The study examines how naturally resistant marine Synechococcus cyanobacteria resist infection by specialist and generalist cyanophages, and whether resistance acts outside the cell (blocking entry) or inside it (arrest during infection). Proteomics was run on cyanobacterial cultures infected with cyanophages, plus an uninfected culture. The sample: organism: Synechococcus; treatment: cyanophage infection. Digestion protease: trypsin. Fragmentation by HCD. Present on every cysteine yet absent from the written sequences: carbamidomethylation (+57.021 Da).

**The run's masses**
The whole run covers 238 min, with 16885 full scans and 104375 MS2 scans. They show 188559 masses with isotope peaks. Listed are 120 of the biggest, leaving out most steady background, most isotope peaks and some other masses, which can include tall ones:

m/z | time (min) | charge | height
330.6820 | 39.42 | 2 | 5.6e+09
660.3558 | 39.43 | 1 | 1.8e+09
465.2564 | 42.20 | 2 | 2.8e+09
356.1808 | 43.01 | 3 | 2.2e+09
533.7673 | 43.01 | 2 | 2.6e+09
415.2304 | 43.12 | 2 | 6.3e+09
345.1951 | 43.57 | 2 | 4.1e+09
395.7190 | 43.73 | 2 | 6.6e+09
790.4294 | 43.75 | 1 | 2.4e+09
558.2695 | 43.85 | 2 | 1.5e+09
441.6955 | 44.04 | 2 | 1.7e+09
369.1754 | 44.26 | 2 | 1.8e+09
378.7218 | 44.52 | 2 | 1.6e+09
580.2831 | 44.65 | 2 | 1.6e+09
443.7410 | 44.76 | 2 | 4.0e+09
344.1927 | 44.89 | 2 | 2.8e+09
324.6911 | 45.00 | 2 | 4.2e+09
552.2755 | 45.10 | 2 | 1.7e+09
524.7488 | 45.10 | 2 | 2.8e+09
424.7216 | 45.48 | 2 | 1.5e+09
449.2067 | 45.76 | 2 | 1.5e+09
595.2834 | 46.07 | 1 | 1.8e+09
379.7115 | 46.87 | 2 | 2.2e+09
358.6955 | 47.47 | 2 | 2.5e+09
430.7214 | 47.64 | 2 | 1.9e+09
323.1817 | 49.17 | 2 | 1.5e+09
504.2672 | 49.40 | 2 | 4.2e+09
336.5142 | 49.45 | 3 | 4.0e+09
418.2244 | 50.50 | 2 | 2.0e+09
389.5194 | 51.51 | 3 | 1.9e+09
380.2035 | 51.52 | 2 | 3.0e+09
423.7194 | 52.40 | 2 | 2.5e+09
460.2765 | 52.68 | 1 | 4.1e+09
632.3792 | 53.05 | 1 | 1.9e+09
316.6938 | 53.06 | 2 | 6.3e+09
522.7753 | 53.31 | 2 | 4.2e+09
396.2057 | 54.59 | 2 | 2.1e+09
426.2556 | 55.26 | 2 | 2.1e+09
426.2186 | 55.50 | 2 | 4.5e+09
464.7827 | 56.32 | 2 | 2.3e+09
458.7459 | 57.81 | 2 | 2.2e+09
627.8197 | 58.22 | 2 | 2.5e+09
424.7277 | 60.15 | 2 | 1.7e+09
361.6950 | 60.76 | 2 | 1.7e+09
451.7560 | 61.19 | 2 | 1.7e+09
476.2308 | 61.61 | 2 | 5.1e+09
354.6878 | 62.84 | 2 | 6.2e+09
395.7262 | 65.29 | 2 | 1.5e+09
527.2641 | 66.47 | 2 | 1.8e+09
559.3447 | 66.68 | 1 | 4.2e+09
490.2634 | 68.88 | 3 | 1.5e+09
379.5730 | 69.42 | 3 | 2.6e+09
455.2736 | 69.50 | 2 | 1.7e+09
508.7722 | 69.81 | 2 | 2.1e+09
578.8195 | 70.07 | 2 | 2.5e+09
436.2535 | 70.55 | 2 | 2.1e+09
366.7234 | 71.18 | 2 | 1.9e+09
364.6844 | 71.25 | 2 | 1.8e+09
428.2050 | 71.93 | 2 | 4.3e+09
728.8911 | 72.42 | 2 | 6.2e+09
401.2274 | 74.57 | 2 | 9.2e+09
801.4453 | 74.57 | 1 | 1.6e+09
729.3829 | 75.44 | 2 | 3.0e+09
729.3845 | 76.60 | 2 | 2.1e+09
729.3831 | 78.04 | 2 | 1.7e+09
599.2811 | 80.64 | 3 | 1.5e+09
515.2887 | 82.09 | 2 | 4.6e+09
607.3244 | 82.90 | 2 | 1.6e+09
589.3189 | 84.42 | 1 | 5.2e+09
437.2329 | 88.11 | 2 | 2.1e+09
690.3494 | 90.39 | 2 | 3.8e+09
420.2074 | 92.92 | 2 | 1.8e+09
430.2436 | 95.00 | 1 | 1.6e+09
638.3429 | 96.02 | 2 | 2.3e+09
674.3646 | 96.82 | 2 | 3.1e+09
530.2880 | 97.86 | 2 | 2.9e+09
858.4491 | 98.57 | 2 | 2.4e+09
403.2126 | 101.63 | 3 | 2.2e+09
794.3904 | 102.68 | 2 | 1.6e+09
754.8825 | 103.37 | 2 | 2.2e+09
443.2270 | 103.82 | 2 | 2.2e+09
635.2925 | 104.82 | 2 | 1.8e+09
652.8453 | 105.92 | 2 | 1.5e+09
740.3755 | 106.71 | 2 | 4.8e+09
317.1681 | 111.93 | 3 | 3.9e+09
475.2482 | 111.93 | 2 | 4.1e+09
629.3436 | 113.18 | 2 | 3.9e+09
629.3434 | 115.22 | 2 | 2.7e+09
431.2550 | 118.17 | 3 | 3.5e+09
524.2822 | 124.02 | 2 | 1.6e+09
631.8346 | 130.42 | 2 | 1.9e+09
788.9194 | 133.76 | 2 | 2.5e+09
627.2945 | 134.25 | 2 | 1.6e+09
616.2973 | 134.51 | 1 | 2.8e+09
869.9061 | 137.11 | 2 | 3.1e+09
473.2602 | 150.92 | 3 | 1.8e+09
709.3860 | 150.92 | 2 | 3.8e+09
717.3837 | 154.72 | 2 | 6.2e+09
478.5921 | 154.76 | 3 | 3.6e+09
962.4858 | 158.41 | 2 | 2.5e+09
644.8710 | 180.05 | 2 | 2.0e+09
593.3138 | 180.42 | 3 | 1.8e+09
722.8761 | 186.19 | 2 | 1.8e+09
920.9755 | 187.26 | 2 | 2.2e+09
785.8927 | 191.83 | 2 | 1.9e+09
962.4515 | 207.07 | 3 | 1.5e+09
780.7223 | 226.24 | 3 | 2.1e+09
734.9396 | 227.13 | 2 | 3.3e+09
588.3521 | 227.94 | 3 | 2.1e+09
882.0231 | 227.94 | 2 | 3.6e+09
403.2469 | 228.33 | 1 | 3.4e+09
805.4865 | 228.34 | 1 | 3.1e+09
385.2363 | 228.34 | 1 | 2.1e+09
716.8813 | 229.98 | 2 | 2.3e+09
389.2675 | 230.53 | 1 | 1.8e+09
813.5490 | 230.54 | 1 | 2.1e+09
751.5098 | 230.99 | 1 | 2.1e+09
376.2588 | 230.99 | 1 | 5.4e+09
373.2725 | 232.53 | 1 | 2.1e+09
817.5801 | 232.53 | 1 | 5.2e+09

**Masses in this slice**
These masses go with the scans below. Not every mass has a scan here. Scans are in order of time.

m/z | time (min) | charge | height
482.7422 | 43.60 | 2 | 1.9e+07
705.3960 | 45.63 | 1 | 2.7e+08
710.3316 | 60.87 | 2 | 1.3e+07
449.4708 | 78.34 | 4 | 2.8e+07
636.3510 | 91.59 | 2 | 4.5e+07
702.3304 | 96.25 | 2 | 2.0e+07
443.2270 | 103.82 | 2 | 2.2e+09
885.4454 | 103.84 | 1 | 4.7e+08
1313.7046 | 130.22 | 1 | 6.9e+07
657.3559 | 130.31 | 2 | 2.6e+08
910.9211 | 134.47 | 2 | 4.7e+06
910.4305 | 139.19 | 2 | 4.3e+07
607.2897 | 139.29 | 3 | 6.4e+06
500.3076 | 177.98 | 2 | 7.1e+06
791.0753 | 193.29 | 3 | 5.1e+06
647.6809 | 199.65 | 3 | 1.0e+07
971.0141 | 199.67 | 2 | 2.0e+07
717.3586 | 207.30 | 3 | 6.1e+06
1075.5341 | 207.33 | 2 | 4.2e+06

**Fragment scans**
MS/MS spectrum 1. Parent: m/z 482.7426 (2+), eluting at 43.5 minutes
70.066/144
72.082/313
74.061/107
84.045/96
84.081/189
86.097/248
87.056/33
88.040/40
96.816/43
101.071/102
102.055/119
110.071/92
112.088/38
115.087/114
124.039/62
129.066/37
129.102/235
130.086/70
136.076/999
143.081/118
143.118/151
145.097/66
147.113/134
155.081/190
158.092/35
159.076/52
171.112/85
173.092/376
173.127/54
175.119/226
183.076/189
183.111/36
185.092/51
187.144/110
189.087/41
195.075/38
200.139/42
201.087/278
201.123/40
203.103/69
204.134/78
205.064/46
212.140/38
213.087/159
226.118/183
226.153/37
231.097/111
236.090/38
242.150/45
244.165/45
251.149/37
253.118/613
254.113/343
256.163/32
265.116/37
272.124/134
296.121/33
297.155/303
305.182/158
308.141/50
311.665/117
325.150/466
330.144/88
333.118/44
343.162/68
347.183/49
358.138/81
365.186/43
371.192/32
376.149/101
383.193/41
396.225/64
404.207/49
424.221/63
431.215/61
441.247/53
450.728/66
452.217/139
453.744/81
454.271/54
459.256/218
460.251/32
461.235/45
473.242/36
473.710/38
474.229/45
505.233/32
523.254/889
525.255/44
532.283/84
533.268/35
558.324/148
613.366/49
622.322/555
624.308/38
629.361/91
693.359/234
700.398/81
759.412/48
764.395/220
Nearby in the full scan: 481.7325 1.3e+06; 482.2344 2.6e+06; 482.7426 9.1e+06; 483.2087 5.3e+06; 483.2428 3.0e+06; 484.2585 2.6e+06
Call: EAAAVAM(ox)TGK
Probability correct: 99%
Fragment ions:
* 72.082 = imm. V
* 74.061 = imm. T
* 84.045 = imm. E-H2O
* 84.081 = imm. K-NH3
* 102.055 = a(1)
* 129.102 = y(1)-H2O
* 130.086 = y(1)-NH3
* 147.113 = y(1)
* 173.092 = a(2)
* 183.076 = b(2)-H2O
* 201.087 = b(2)
* 204.134 = y(2)
* 242.150 = int AAV
* 254.113 = b(3)-H2O
* 272.124 = b(3)
* 305.182 = y(3)
* 311.665 = y(6)^2+
* 325.150 = b(4)-H2O
* 343.162 = b(4)
* 347.183 = y(7)^2+
* 424.221 = b(5)-H2O
* 452.217 = y(4)
* 459.256 = y(5)-CH4SO
* 474.229 = prec-NH3^2+
* 523.254 = y(5)
* 558.324 = y(6)-CH4SO
* 622.322 = y(6)
* 629.361 = y(7)-CH4SO
* 693.359 = y(7)
* 700.398 = y(8)-CH4SO
* 764.395 = y(8)

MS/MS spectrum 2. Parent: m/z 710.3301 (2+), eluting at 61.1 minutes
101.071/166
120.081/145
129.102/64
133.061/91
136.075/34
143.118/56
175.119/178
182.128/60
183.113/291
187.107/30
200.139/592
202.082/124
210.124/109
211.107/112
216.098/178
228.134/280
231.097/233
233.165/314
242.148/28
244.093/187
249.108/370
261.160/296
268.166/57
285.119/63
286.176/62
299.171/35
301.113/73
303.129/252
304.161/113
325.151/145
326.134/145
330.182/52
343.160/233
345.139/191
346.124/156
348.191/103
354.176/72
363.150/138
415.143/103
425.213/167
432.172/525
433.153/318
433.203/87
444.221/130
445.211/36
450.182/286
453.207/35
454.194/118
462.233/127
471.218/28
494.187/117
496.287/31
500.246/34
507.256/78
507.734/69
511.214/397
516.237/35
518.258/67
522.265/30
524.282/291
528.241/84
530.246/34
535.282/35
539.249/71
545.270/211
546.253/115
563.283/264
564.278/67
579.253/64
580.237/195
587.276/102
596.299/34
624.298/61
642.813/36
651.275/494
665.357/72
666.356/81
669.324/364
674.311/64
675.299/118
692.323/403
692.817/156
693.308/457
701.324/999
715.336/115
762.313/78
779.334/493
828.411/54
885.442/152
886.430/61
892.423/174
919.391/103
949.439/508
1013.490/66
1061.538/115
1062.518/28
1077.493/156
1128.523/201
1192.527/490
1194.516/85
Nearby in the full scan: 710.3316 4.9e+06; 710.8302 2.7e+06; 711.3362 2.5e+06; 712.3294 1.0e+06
Call: QVDQGLQAM(ox)EER
Probability correct: 99%
Fragment ions:
* 101.071 = a(1)
* 175.119 = y(1)
* 200.139 = a(2)
* 210.124 = b(2)-H2O
* 211.107 = b(2)-NH3
* 216.098 = int DQ-CO
* 228.134 = b(2)
* 242.148 = int LQ
* 244.093 = int DQ
* 299.171 = int QGL
* 301.113 = int DQG
* 304.161 = y(2)
* 325.151 = b(3)-H2O
* 326.134 = b(3)-NH3
* 343.160 = b(3)
* 433.203 = y(3)
* 453.207 = b(4)-H2O
* 454.194 = b(4)-NH3
* 471.218 = b(4)
* 500.246 = a(5)
* 507.256 = y(9)-CH4SO^2+
* 511.214 = b(5)-NH3
* 516.237 = y(4)-CH4SO
* 528.241 = b(5)
* 530.246 = y(9)-H2O^2+
* 539.249 = y(9)^2+
* 580.237 = y(4)
* 587.276 = y(5)-CH4SO
* 624.298 = b(6)-NH3
* 651.275 = y(5)
* 701.324 = prec-H2O^2+
* 715.336 = y(6)-CH4SO
* 762.313 = y(6)-NH3
* 779.334 = y(6)
* 885.442 = y(8)-CH4SO
* 892.423 = y(7)
* 949.439 = y(8)
* 1077.493 = y(9)
* 1128.523 = y(10)-CH4SO
* 1192.527 = y(10)

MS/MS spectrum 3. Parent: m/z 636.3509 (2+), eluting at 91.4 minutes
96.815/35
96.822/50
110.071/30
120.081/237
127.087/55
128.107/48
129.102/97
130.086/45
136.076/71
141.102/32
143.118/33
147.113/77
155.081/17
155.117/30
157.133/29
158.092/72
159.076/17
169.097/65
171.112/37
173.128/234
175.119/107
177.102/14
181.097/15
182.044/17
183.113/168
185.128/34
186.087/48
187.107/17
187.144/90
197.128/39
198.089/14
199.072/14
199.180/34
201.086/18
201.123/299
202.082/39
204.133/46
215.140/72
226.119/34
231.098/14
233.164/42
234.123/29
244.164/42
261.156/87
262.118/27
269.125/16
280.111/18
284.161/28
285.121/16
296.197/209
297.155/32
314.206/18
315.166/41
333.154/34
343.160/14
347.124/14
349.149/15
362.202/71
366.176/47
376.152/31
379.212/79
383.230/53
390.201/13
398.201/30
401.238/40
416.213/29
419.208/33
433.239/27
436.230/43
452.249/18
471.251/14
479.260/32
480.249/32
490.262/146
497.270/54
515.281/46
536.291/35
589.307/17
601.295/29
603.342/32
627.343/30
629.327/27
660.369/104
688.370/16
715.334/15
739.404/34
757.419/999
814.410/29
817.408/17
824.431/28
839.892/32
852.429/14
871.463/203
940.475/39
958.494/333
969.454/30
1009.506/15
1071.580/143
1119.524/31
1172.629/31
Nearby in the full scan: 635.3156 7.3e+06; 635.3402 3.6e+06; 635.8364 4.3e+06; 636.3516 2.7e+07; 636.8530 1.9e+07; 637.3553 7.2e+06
Call: VTLSNPGLGATGGK
Probability correct: 99%
Fragment ions:
* 127.087 = int PG-CO
* 129.102 = y(1)-H2O
* 130.086 = y(1)-NH3
* 143.118 = int GL-CO
* 147.113 = y(1)
* 155.081 = int PG
* 159.076 = int TG
* 171.112 = int GL
* 173.128 = a(2)
* 183.113 = b(2)-H2O
* 187.107 = y(2)-NH3
* 187.144 = int TL-CO
* 197.128 = int TL-H2O
* 201.123 = b(2)
* 202.082 = int SN
* 204.133 = y(2)
* 215.140 = int TL
* 261.156 = y(3)
* 269.125 = int NPG
* 296.197 = b(3)-H2O
* 297.155 = int LSN-H2O
* 314.206 = b(3)
* 315.166 = int LSN
* 362.202 = y(4)
* 379.212 = y(9)^2+
* 383.230 = b(4)-H2O
* 401.238 = b(4)
* 416.213 = y(5)-NH3
* 433.239 = y(5)
* 436.230 = y(10)^2+
* 490.262 = y(6)
* 497.270 = b(5)-H2O
* 515.281 = b(5)
* 536.291 = y(12)^2+
* 603.342 = y(7)
* 627.343 = prec-H2O^2+
* 660.369 = y(8)
* 739.404 = y(9)-H2O
* 757.419 = y(9)
* 871.463 = y(10)
* 940.475 = y(11)-H2O
* 958.494 = y(11)
* 1071.580 = y(12)
* 1172.629 = y(13)

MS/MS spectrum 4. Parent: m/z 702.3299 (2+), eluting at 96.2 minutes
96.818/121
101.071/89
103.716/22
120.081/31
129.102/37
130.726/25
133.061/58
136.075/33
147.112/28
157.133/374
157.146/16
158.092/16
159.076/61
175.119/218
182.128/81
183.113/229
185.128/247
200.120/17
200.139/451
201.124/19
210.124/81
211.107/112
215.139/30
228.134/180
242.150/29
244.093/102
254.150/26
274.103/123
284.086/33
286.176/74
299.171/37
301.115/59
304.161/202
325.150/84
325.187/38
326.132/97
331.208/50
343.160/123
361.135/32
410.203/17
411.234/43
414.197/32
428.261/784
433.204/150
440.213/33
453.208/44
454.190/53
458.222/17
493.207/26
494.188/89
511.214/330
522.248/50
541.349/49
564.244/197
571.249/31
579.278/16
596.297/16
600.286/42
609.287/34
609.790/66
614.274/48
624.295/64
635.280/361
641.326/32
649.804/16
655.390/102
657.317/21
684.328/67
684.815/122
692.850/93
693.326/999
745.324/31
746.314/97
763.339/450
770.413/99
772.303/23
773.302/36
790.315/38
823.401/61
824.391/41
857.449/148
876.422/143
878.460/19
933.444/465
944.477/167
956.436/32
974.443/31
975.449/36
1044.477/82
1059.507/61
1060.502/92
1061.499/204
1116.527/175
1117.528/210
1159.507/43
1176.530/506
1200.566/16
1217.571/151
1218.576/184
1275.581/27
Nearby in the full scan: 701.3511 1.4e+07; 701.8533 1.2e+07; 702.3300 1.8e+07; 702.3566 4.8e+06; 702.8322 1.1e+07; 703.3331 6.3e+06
Compared with scan 2, the neutral mass is about 16.00 Da lighter. The peaks in common include scan 2's b(2), b(3), y(1), y(2) and y(3). Moved by the same mass: scan 2's y(4) to 564.244, y(5) to 635.280, y(6) to 763.339, y(7) to 876.422, y(8) to 933.444.
Call: QVDQGLQAMEER
Probability correct: 99%
Fragment ions:
* 101.071 = a(1)
* 158.092 = y(1)-NH3
* 175.119 = y(1)
* 200.139 = a(2)
* 210.124 = b(2)-H2O
* 211.107 = b(2)-NH3
* 228.134 = b(2)
* 242.150 = int LQ
* 244.093 = int DQ
* 299.171 = int QGL
* 301.115 = int DQG
* 304.161 = y(2)
* 325.150 = b(3)-H2O
* 326.132 = b(3)-NH3
* 343.160 = b(3)
* 414.197 = int DQGL
* 433.204 = y(3)
* 453.208 = b(4)-H2O
* 454.190 = b(4)-NH3
* 458.222 = y(8)-H2O^2+
* 511.214 = b(5)-NH3
* 522.248 = y(9)-H2O^2+
* 564.244 = y(4)
* 624.295 = b(6)-NH3
* 635.280 = y(5)
* 641.326 = b(6)
* 693.326 = prec-H2O^2+
* 745.324 = y(6)-H2O
* 746.314 = y(6)-NH3
* 763.339 = y(6)
* 823.401 = b(8)-NH3
* 876.422 = y(7)
* 933.444 = y(8)
* 1044.477 = y(9)-NH3
* 1061.499 = y(9)
* 1159.507 = y(10)-NH3
* 1176.530 = y(10)
Another precursor seems to contribute: ALTGDSSDNIPGVR, 2+, precursor 701.35. Ions: b(2) 185.128, b(3) 286.176, y(3) 331.208, y(4) 428.261, y(6) 655.390, y(7) 770.413, y(8) 857.449, y(9) 944.477, b(10) 974.443, y(10) 1059.507, y(11) 1116.527, y(12) 1217.571

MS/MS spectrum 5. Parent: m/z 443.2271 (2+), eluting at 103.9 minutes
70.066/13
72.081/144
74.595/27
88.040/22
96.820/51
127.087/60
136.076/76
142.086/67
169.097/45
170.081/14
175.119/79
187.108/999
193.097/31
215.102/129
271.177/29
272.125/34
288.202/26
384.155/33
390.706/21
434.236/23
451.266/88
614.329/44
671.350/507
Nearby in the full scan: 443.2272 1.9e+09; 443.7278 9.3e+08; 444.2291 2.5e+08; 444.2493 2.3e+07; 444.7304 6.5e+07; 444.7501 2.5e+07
Call: DVGYYLR
Probability correct: 99%
Fragment ions:
* 72.081 = imm. V
* 88.040 = a(1)
* 136.076 = imm. Y
* 175.119 = y(1)
* 187.108 = a(2)
* 215.102 = b(2)
* 271.177 = y(2)-NH3
* 272.125 = b(3)
* 288.202 = y(2)
* 384.155 = int GYY
* 434.236 = y(3)-NH3
* 451.266 = y(3)
* 614.329 = y(4)
* 671.350 = y(5)

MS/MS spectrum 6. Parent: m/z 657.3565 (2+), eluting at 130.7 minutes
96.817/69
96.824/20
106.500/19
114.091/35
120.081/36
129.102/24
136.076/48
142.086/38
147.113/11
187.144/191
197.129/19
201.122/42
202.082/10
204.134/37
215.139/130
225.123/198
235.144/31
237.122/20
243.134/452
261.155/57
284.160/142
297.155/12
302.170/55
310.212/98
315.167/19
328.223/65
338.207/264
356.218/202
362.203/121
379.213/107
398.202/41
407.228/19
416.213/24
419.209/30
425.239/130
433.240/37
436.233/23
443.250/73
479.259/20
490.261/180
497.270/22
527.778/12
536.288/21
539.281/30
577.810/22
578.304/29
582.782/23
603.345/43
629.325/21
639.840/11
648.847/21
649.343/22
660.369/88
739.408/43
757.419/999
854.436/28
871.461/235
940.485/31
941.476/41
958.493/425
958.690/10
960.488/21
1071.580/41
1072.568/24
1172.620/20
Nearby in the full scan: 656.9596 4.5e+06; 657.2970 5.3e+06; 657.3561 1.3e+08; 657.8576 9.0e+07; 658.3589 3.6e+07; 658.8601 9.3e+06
Against scan 3, the neutral mass is about 42.01 Da heavier. Recurring here: that scan's y(9), y(9)^2+, y(10), y(10)^2+, y(11), y(12), y(12)^2+ and y(13). Shifted by that mass: scan 3's b(2) to 243.134, b(3) to 356.218, b(4) to 443.250.
Call: (ac)-VTLSNPGLGATGGK
Probability correct: 99%
Fragment ions:
* 114.091 = a(1)
* 129.102 = y(1)-H2O
* 142.086 = b(1)
* 147.113 = y(1)
* 201.122 = int LS
* 202.082 = int SN
* 204.134 = y(2)
* 215.139 = a(2)
* 225.123 = b(2)-H2O
* 243.134 = b(2)
* 261.155 = y(3)
* 284.160 = int TLS-H2O
* 297.155 = int LSN-H2O
* 302.170 = int TLS
* 315.167 = int LSN
* 328.223 = a(3)
* 338.207 = b(3)-H2O
* 356.218 = b(3)
* 362.203 = y(4)
* 379.213 = y(9)^2+
* 416.213 = y(5)-NH3
* 425.239 = b(4)-H2O
* 433.240 = y(5)
* 436.233 = y(10)^2+
* 443.250 = b(4)
* 490.261 = y(6)
* 497.270 = int PGLGAT
* 527.778 = y(12)-NH3^2+
* 536.288 = y(12)^2+
* 539.281 = b(5)-H2O
* 577.810 = y(13)-H2O^2+
* 578.304 = y(13)-NH3^2+
* 603.345 = y(7)
* 648.847 = prec-NH3^2+
* 660.369 = y(8)
* 739.408 = y(9)-H2O
* 757.419 = y(9)
* 854.436 = y(10)-NH3
* 871.461 = y(10)
* 940.485 = y(11)-H2O
* 941.476 = y(11)-NH3
* 958.493 = y(11)
* 1071.580 = y(12)
* 1172.620 = y(13)

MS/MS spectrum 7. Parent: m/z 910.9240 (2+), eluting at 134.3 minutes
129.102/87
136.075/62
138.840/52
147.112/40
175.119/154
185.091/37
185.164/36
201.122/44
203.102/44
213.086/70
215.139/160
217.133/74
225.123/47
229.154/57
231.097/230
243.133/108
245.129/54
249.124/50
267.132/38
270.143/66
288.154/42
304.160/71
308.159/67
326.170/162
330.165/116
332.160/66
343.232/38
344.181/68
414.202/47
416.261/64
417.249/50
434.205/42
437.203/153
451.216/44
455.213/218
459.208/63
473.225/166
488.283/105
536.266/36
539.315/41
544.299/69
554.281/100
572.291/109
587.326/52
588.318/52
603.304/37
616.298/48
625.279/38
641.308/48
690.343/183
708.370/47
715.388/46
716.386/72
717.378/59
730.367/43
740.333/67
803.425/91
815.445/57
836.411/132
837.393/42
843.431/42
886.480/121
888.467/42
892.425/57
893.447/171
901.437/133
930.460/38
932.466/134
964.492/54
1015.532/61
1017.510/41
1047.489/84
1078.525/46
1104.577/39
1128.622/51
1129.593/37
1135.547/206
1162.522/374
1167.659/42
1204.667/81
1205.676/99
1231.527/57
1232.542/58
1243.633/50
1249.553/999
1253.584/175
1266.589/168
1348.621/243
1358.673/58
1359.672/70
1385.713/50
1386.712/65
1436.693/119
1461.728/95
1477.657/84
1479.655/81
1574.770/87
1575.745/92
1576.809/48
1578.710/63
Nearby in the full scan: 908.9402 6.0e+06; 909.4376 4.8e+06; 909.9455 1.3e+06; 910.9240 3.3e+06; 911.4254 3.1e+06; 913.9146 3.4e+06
Call: ELTEVSN(deam)DEISDAIER
Probability correct: 99%
Fragment ions:
* 175.119 = y(1)
* 201.122 = int IS
* 203.102 = int TE-CO
* 213.086 = int TE-H2O
* 215.139 = a(2)
* 225.123 = b(2)-H2O
* 231.097 = int TE
* 243.133 = b(2)
* 304.160 = y(2)
* 326.170 = b(3)-H2O
* 330.165 = int TEV
* 344.181 = b(3)
* 417.249 = y(3)
* 455.213 = b(4)-H2O
* 473.225 = b(4)
* 488.283 = y(4)
* 544.299 = a(5)
* 554.281 = b(5)-H2O
* 572.291 = b(5)
* 603.304 = y(5)
* 625.279 = y(11)^2+
* 641.308 = b(6)-H2O
* 690.343 = y(6)
* 803.425 = y(7)
* 837.393 = y(15)-H2O^2+
* 932.466 = y(8)
* 1047.489 = y(9)
* 1162.522 = y(10)
* 1249.553 = y(11)
* 1348.621 = y(12)
* 1477.657 = y(13)
* 1578.710 = y(14)

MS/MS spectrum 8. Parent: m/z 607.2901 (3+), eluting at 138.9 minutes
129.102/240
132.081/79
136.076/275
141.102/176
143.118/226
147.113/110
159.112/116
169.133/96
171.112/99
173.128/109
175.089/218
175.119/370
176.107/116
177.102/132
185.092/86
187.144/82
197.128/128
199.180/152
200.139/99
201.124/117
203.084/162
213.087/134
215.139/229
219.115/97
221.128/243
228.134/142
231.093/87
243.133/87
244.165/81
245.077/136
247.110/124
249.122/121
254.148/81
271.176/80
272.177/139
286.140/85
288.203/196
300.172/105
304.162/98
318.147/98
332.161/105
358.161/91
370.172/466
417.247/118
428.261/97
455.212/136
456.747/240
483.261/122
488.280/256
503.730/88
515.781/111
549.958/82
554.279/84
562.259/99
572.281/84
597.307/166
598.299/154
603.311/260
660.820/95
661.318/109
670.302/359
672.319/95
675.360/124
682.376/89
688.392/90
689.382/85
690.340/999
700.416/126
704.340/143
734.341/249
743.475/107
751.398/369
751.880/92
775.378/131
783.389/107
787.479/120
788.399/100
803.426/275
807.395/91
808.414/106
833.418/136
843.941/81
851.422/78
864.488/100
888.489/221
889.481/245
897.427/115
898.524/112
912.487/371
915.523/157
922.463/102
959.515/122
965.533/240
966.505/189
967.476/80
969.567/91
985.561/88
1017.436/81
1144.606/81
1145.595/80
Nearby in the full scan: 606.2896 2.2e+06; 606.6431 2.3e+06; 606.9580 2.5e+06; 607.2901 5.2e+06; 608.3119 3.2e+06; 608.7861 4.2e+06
Relative to scan 7, the neutral mass is about 0.98 Da lighter. Recurring here: that scan's b(2), y(1), y(2), y(3), y(4), y(5), y(6) and y(7).
Call: ELTEVSNDEISDAIER
Probability correct: 99%
Fragment ions:
* 175.119 = y(1)
* 215.139 = a(2)
* 243.133 = b(2)
* 304.162 = y(2)
* 358.161 = int DEI
* 417.247 = y(3)
* 455.212 = b(4)-H2O
* 488.280 = y(4)
* 554.279 = b(5)-H2O
* 603.311 = y(5)
* 690.340 = y(6)
* 803.426 = y(7)
* 1017.436 = b(9)

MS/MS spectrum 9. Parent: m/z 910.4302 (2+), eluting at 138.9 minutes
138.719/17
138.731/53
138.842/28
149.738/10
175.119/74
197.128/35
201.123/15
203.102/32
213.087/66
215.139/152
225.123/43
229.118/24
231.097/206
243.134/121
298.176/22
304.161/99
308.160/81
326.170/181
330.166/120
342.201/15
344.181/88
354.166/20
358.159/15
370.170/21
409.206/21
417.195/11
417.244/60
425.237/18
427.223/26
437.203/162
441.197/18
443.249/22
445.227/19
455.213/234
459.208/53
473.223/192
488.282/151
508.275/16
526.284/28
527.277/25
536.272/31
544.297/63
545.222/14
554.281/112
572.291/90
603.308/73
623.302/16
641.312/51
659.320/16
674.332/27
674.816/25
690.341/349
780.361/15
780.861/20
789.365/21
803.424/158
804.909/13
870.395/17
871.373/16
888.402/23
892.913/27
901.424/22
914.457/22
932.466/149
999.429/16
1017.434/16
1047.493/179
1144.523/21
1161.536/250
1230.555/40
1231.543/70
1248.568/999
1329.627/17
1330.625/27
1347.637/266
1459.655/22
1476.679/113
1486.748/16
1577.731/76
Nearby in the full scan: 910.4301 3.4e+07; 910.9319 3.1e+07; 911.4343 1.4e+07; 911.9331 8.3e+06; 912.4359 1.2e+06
The same neutral mass as scan 8, in a different charge state and at about the same time. Shared peaks include that scan's b(9), y(1), y(2), y(3), y(4), y(5), y(6) and y(7).
Call: ELTEVSNDEISDAIER
Probability correct: 99%
Fragment ions:
* 175.119 = y(1)
* 201.123 = int IS
* 203.102 = int TE-CO
* 213.087 = int TE-H2O
* 215.139 = a(2)
* 225.123 = b(2)-H2O
* 229.118 = int EV
* 231.097 = int TE
* 243.134 = b(2)
* 304.161 = y(2)
* 326.170 = b(3)-H2O
* 330.166 = int TEV
* 344.181 = b(3)
* 358.159 = int DEI
* 417.195 = int TEVS
* 417.244 = y(3)
* 443.249 = int LTEV
* 445.227 = a(4)
* 455.213 = b(4)-H2O
* 473.223 = b(4)
* 488.282 = y(4)
* 544.297 = a(5)
* 554.281 = b(5)-H2O
* 572.291 = b(5)
* 603.308 = y(5)
* 641.312 = b(6)-H2O
* 659.320 = b(6)
* 690.341 = y(6)
* 780.361 = y(14)-H2O^2+
* 780.861 = y(14)-NH3^2+
* 789.365 = y(14)^2+
* 803.424 = y(7)
* 871.373 = b(8)-NH3
* 901.424 = prec-H2O^2+
* 914.457 = y(8)-H2O
* 932.466 = y(8)
* 999.429 = b(9)-H2O
* 1017.434 = b(9)
* 1047.493 = y(9)
* 1161.536 = y(10)
* 1230.555 = y(11)-H2O
* 1231.543 = y(11)-NH3
* 1248.568 = y(11)
* 1329.627 = y(12)-H2O
* 1330.625 = y(12)-H2O isotope
* 1347.637 = y(12)
* 1459.655 = y(13)-NH3
* 1476.679 = y(13)
* 1577.731 = y(14)

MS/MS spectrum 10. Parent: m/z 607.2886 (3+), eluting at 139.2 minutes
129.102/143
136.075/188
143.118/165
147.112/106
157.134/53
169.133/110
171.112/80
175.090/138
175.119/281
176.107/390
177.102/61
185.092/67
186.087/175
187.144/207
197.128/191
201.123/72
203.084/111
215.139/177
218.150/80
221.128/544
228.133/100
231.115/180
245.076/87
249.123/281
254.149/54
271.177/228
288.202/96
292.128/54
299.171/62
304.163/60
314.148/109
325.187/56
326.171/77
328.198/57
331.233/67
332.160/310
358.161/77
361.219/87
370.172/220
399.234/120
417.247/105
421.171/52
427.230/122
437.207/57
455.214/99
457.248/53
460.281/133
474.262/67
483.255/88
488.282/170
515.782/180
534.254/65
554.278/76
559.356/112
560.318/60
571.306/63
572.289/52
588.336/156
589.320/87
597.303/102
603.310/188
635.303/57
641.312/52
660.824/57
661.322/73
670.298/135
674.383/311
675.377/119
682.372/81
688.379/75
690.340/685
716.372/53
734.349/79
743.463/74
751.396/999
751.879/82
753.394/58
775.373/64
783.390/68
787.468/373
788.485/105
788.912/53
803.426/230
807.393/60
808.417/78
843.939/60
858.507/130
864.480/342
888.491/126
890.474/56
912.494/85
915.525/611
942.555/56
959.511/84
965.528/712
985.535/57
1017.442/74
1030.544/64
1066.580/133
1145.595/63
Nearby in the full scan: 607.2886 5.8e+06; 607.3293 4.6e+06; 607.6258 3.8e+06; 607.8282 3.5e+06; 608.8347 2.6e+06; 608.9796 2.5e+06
The same neutral mass as scan 9, in a different charge state and at about the same time. Shared peaks include scan 9's b(9), y(1), y(2), y(3), y(4), y(5), y(6) and y(7).
Call: ELTEVSNDEISDAIER
Probability correct: 99%
Fragment ions:
* 175.119 = y(1)
* 215.139 = a(2)
* 304.163 = y(2)
* 326.171 = b(3)-H2O
* 399.234 = y(3)-H2O
* 417.247 = y(3)
* 455.214 = b(4)-H2O
* 488.282 = y(4)
* 554.278 = b(5)-H2O
* 572.289 = b(5)
* 603.310 = y(5)
* 641.312 = b(6)-H2O
* 690.340 = y(6)
* 803.426 = y(7)
* 1017.442 = b(9)

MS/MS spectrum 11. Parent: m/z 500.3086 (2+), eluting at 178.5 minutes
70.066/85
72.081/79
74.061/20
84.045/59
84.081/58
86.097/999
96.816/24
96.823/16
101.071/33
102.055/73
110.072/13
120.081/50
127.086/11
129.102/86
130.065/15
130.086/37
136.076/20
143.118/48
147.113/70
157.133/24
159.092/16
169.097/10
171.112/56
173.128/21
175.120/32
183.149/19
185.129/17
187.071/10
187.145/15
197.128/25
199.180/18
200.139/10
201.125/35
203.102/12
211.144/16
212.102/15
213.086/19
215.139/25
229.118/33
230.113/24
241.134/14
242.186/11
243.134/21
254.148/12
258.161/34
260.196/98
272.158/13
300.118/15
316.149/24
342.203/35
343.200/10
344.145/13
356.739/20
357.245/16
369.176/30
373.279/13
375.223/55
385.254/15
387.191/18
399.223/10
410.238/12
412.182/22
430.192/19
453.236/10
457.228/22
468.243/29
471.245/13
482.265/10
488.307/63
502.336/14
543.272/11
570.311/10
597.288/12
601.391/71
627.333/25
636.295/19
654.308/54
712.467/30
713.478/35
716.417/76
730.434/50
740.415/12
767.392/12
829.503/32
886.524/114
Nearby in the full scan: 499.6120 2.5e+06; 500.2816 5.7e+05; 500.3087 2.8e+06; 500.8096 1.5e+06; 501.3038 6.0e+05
Call: IGIDLDLIK
Probability correct: 99%
Fragment ions:
* 84.081 = imm. K-NH3
* 86.097 = imm. L/I
* 129.102 = y(1)-H2O
* 130.086 = y(1)-NH3
* 143.118 = a(2)
* 147.113 = y(1)
* 171.112 = b(2)
* 229.118 = int ID
* 242.186 = y(2)-H2O
* 260.196 = y(2)
* 342.203 = int IDL
* 344.145 = int DLD
* 373.279 = y(3)
* 399.223 = b(4)
* 457.228 = int IDLD
* 488.307 = y(4)
* 601.391 = y(5)
* 627.333 = b(6)
* 716.417 = y(6)
* 740.415 = b(7)
* 829.503 = y(7)
* 886.524 = y(8)

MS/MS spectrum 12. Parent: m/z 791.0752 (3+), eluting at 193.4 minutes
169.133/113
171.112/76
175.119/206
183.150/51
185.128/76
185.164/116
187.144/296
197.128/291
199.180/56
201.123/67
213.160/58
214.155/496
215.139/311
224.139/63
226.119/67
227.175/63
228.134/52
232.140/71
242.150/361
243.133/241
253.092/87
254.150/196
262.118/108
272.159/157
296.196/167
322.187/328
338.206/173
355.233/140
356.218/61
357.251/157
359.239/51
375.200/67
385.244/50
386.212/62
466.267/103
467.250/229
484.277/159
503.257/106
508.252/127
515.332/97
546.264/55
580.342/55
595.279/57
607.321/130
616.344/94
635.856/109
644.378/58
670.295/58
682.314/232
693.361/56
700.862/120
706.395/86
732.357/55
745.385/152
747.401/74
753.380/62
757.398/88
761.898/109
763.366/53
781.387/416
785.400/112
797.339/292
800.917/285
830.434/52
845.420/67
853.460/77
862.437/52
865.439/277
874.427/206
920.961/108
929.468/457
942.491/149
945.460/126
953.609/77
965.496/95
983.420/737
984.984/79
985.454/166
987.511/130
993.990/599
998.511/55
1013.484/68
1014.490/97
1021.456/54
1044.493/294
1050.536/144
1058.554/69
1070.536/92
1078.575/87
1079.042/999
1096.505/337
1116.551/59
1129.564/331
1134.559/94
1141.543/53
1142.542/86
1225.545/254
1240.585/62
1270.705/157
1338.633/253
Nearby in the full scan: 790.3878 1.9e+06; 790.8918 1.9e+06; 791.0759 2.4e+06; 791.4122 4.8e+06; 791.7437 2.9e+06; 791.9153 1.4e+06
Call: LTGLEQESLRQELEELQAER
Probability correct: 99%
Fragment ions:
* 175.119 = y(1)
* 187.144 = a(2)
* 197.128 = b(2)-H2O
* 215.139 = b(2)
* 254.150 = b(3)-H2O
* 272.159 = b(3)
* 357.251 = a(4)
* 375.200 = y(3)
* 385.244 = b(4)
* 503.257 = y(4)
* 616.344 = y(5)
* 700.862 = y(11)^2+
* 745.385 = y(6)
* 753.380 = b(7)-H2O
* 757.398 = y(12)^2+
* 785.400 = prec-NH3^3+
* 800.917 = y(13)^2+
* 865.439 = y(14)^2+
* 874.427 = y(7)
* 920.961 = y(15)-NH3^2+
* 929.468 = y(15)^2+
* 984.984 = y(16)-H2O^2+
* 987.511 = y(8)
* 993.990 = y(16)^2+
* 1050.536 = y(17)^2+
* 1070.536 = y(18)-NH3^2+
* 1079.042 = y(18)^2+
* 1116.551 = y(9)
* 1129.564 = y(19)^2+
Another precursor seems to contribute: QLLEIWDSSADFR, 2+, precursor 790.39. Ions: b(2) 242.150, y(2) 322.187, b(3) 355.233, b(4) 484.277, y(4) 508.252, y(5) 595.279, y(6) 682.314, y(7) 797.339, y(8) 983.420, y(9) 1096.505, y(10) 1225.545, y(11) 1338.633

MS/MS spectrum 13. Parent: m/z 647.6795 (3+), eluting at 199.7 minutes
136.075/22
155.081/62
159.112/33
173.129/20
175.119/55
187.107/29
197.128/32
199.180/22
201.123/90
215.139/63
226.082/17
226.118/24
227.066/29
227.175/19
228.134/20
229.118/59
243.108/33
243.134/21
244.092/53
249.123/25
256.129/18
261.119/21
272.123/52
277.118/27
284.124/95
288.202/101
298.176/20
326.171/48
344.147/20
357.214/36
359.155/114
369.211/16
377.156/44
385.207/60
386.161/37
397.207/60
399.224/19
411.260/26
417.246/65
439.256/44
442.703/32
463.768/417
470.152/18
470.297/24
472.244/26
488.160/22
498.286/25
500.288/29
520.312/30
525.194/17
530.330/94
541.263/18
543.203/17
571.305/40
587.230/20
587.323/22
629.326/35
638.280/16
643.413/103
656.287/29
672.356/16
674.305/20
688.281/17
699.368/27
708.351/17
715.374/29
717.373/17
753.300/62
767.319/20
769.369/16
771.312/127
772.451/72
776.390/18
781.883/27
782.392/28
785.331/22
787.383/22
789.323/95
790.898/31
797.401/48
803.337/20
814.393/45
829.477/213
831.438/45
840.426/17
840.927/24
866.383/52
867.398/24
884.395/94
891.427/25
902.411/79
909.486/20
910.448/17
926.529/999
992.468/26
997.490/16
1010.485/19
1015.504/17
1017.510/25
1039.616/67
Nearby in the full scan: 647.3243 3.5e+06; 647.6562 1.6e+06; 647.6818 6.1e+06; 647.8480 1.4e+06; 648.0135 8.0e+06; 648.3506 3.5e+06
Call: VEDAGDTTLLPGELIELR
Probability correct: 99%
Fragment ions:
* 155.081 = int PG
* 175.119 = y(1)
* 197.128 = int TL-H2O
* 199.180 = int LL-CO
* 201.123 = a(2)
* 215.139 = int TL
* 227.175 = int LL
* 229.118 = b(2)
* 243.134 = int EL
* 244.092 = int DAG
* 284.124 = int PGE
* 288.202 = y(2)
* 344.147 = b(3)
* 397.207 = int LPGE
* 417.246 = y(3)
* 463.768 = y(8)^2+
* 520.312 = y(9)^2+
* 530.330 = y(4)
* 587.230 = b(6)
* 643.413 = y(5)
* 688.281 = b(7)
* 771.312 = b(8)-H2O
* 772.451 = y(6)
* 789.323 = b(8)
* 829.477 = y(7)
* 884.395 = b(9)-H2O
* 902.411 = b(9)
* 926.529 = y(8)
* 997.490 = b(10)-H2O
* 1015.504 = b(10)
* 1039.616 = y(9)

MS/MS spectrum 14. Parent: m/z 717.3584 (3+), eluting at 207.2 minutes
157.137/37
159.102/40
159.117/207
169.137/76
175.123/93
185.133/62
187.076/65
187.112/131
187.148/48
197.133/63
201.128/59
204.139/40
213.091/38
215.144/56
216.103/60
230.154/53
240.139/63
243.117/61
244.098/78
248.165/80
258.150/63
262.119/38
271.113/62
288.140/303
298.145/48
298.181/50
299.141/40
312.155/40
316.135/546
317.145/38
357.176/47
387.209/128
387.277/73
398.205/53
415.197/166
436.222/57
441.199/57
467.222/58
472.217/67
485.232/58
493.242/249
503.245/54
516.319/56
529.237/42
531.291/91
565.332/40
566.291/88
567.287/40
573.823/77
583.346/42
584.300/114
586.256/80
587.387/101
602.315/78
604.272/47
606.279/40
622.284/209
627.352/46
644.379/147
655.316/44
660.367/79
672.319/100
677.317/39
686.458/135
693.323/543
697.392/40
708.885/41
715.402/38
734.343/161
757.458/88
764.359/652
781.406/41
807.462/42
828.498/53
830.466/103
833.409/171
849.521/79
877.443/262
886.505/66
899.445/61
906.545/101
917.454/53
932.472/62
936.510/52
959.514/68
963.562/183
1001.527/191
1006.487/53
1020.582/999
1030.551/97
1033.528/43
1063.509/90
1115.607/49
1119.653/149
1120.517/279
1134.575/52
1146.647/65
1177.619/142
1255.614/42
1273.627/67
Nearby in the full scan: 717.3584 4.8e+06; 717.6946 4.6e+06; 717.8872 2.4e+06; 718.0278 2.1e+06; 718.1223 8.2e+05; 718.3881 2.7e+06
Call: SVSQTVLDSLGGELAAEGGMTK
Probability correct: 99%
Fragment ions:
* 317.145 = int SQT
* 357.176 = int LGGE
* 436.222 = y(4)
* 485.232 = b(5)-H2O
* 493.242 = y(5)
* 503.245 = b(5)
* 584.300 = b(6)-H2O
* 602.315 = b(6)
* 604.272 = y(6)-H2O
* 622.284 = y(6)
* 693.323 = y(7)
* 697.392 = b(7)-H2O
* 715.402 = b(7)
* 764.359 = y(8)
* 877.443 = y(9)
* 899.445 = b(9)-H2O
* 917.454 = b(9)
* 1006.487 = y(10)
* 1030.551 = b(10)
* 1063.509 = y(11)
* 1120.517 = y(12)
* 1255.614 = b(13)-H2O
* 1273.627 = b(13)

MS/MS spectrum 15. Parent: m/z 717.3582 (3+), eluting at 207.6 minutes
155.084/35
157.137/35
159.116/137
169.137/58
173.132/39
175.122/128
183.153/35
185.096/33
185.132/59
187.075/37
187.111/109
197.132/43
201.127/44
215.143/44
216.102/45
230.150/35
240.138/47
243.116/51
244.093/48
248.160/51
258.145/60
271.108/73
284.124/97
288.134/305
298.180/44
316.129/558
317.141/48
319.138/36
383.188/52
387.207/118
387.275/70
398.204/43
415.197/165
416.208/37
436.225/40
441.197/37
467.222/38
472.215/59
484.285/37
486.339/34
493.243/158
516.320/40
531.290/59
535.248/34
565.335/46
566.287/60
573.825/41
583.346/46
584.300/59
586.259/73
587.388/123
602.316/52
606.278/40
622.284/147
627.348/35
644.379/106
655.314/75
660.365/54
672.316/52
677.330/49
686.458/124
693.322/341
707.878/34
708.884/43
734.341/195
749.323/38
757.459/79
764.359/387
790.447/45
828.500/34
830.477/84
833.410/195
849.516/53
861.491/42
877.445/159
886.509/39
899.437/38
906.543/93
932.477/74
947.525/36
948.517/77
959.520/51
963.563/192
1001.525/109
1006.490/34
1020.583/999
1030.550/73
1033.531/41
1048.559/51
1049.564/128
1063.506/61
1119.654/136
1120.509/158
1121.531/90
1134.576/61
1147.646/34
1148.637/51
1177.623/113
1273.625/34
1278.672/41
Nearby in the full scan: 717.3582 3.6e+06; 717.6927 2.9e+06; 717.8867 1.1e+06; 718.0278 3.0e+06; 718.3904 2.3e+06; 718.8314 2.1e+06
Same precursor as scan 14 and at about the same time. Recurring here: that scan's y(4), y(5), y(6), y(7), y(8), y(9), y(10) and y(11).
Call: SVSQTVLDSLGGELAAEGGMTK
Probability correct: 99%
Fragment ions:
* 230.150 = y(2)-H2O
* 244.093 = int GGE
* 248.160 = y(2)
* 258.145 = int SLG
* 436.225 = y(4)
* 493.243 = y(5)
* 584.300 = b(6)-H2O
* 602.316 = b(6)
* 622.284 = y(6)
* 693.322 = y(7)
* 764.359 = y(8)
* 877.445 = y(9)
* 899.437 = b(9)-H2O
* 1006.490 = y(10)
* 1030.550 = b(10)
* 1063.506 = y(11)
* 1273.625 = b(13)

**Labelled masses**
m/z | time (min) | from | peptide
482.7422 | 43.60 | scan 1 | EAAAVAM(ox)TGK
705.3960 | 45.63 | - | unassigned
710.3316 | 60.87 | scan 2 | QVDQGLQAM(ox)EER
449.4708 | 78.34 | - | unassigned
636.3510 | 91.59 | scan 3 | VTLSNPGLGATGGK
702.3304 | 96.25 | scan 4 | QVDQGLQAMEER
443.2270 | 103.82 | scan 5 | DVGYYLR
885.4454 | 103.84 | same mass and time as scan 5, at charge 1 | DVGYYLR
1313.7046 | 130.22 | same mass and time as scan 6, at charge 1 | (ac)-VTLSNPGLGATGGK
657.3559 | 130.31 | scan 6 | (ac)-VTLSNPGLGATGGK
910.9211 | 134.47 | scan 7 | ELTEVSN(deam)DEISDAIER
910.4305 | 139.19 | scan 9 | ELTEVSNDEISDAIER
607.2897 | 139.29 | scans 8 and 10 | ELTEVSNDEISDAIER
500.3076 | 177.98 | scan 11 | IGIDLDLIK
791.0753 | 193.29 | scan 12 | LTGLEQESLRQELEELQAER
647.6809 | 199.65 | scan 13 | VEDAGDTTLLPGELIELR
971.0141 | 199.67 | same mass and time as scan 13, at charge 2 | VEDAGDTTLLPGELIELR
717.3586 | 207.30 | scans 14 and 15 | SVSQTVLDSLGGELAAEGGMTK
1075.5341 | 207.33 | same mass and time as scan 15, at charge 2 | SVSQTVLDSLGGELAAEGGMTK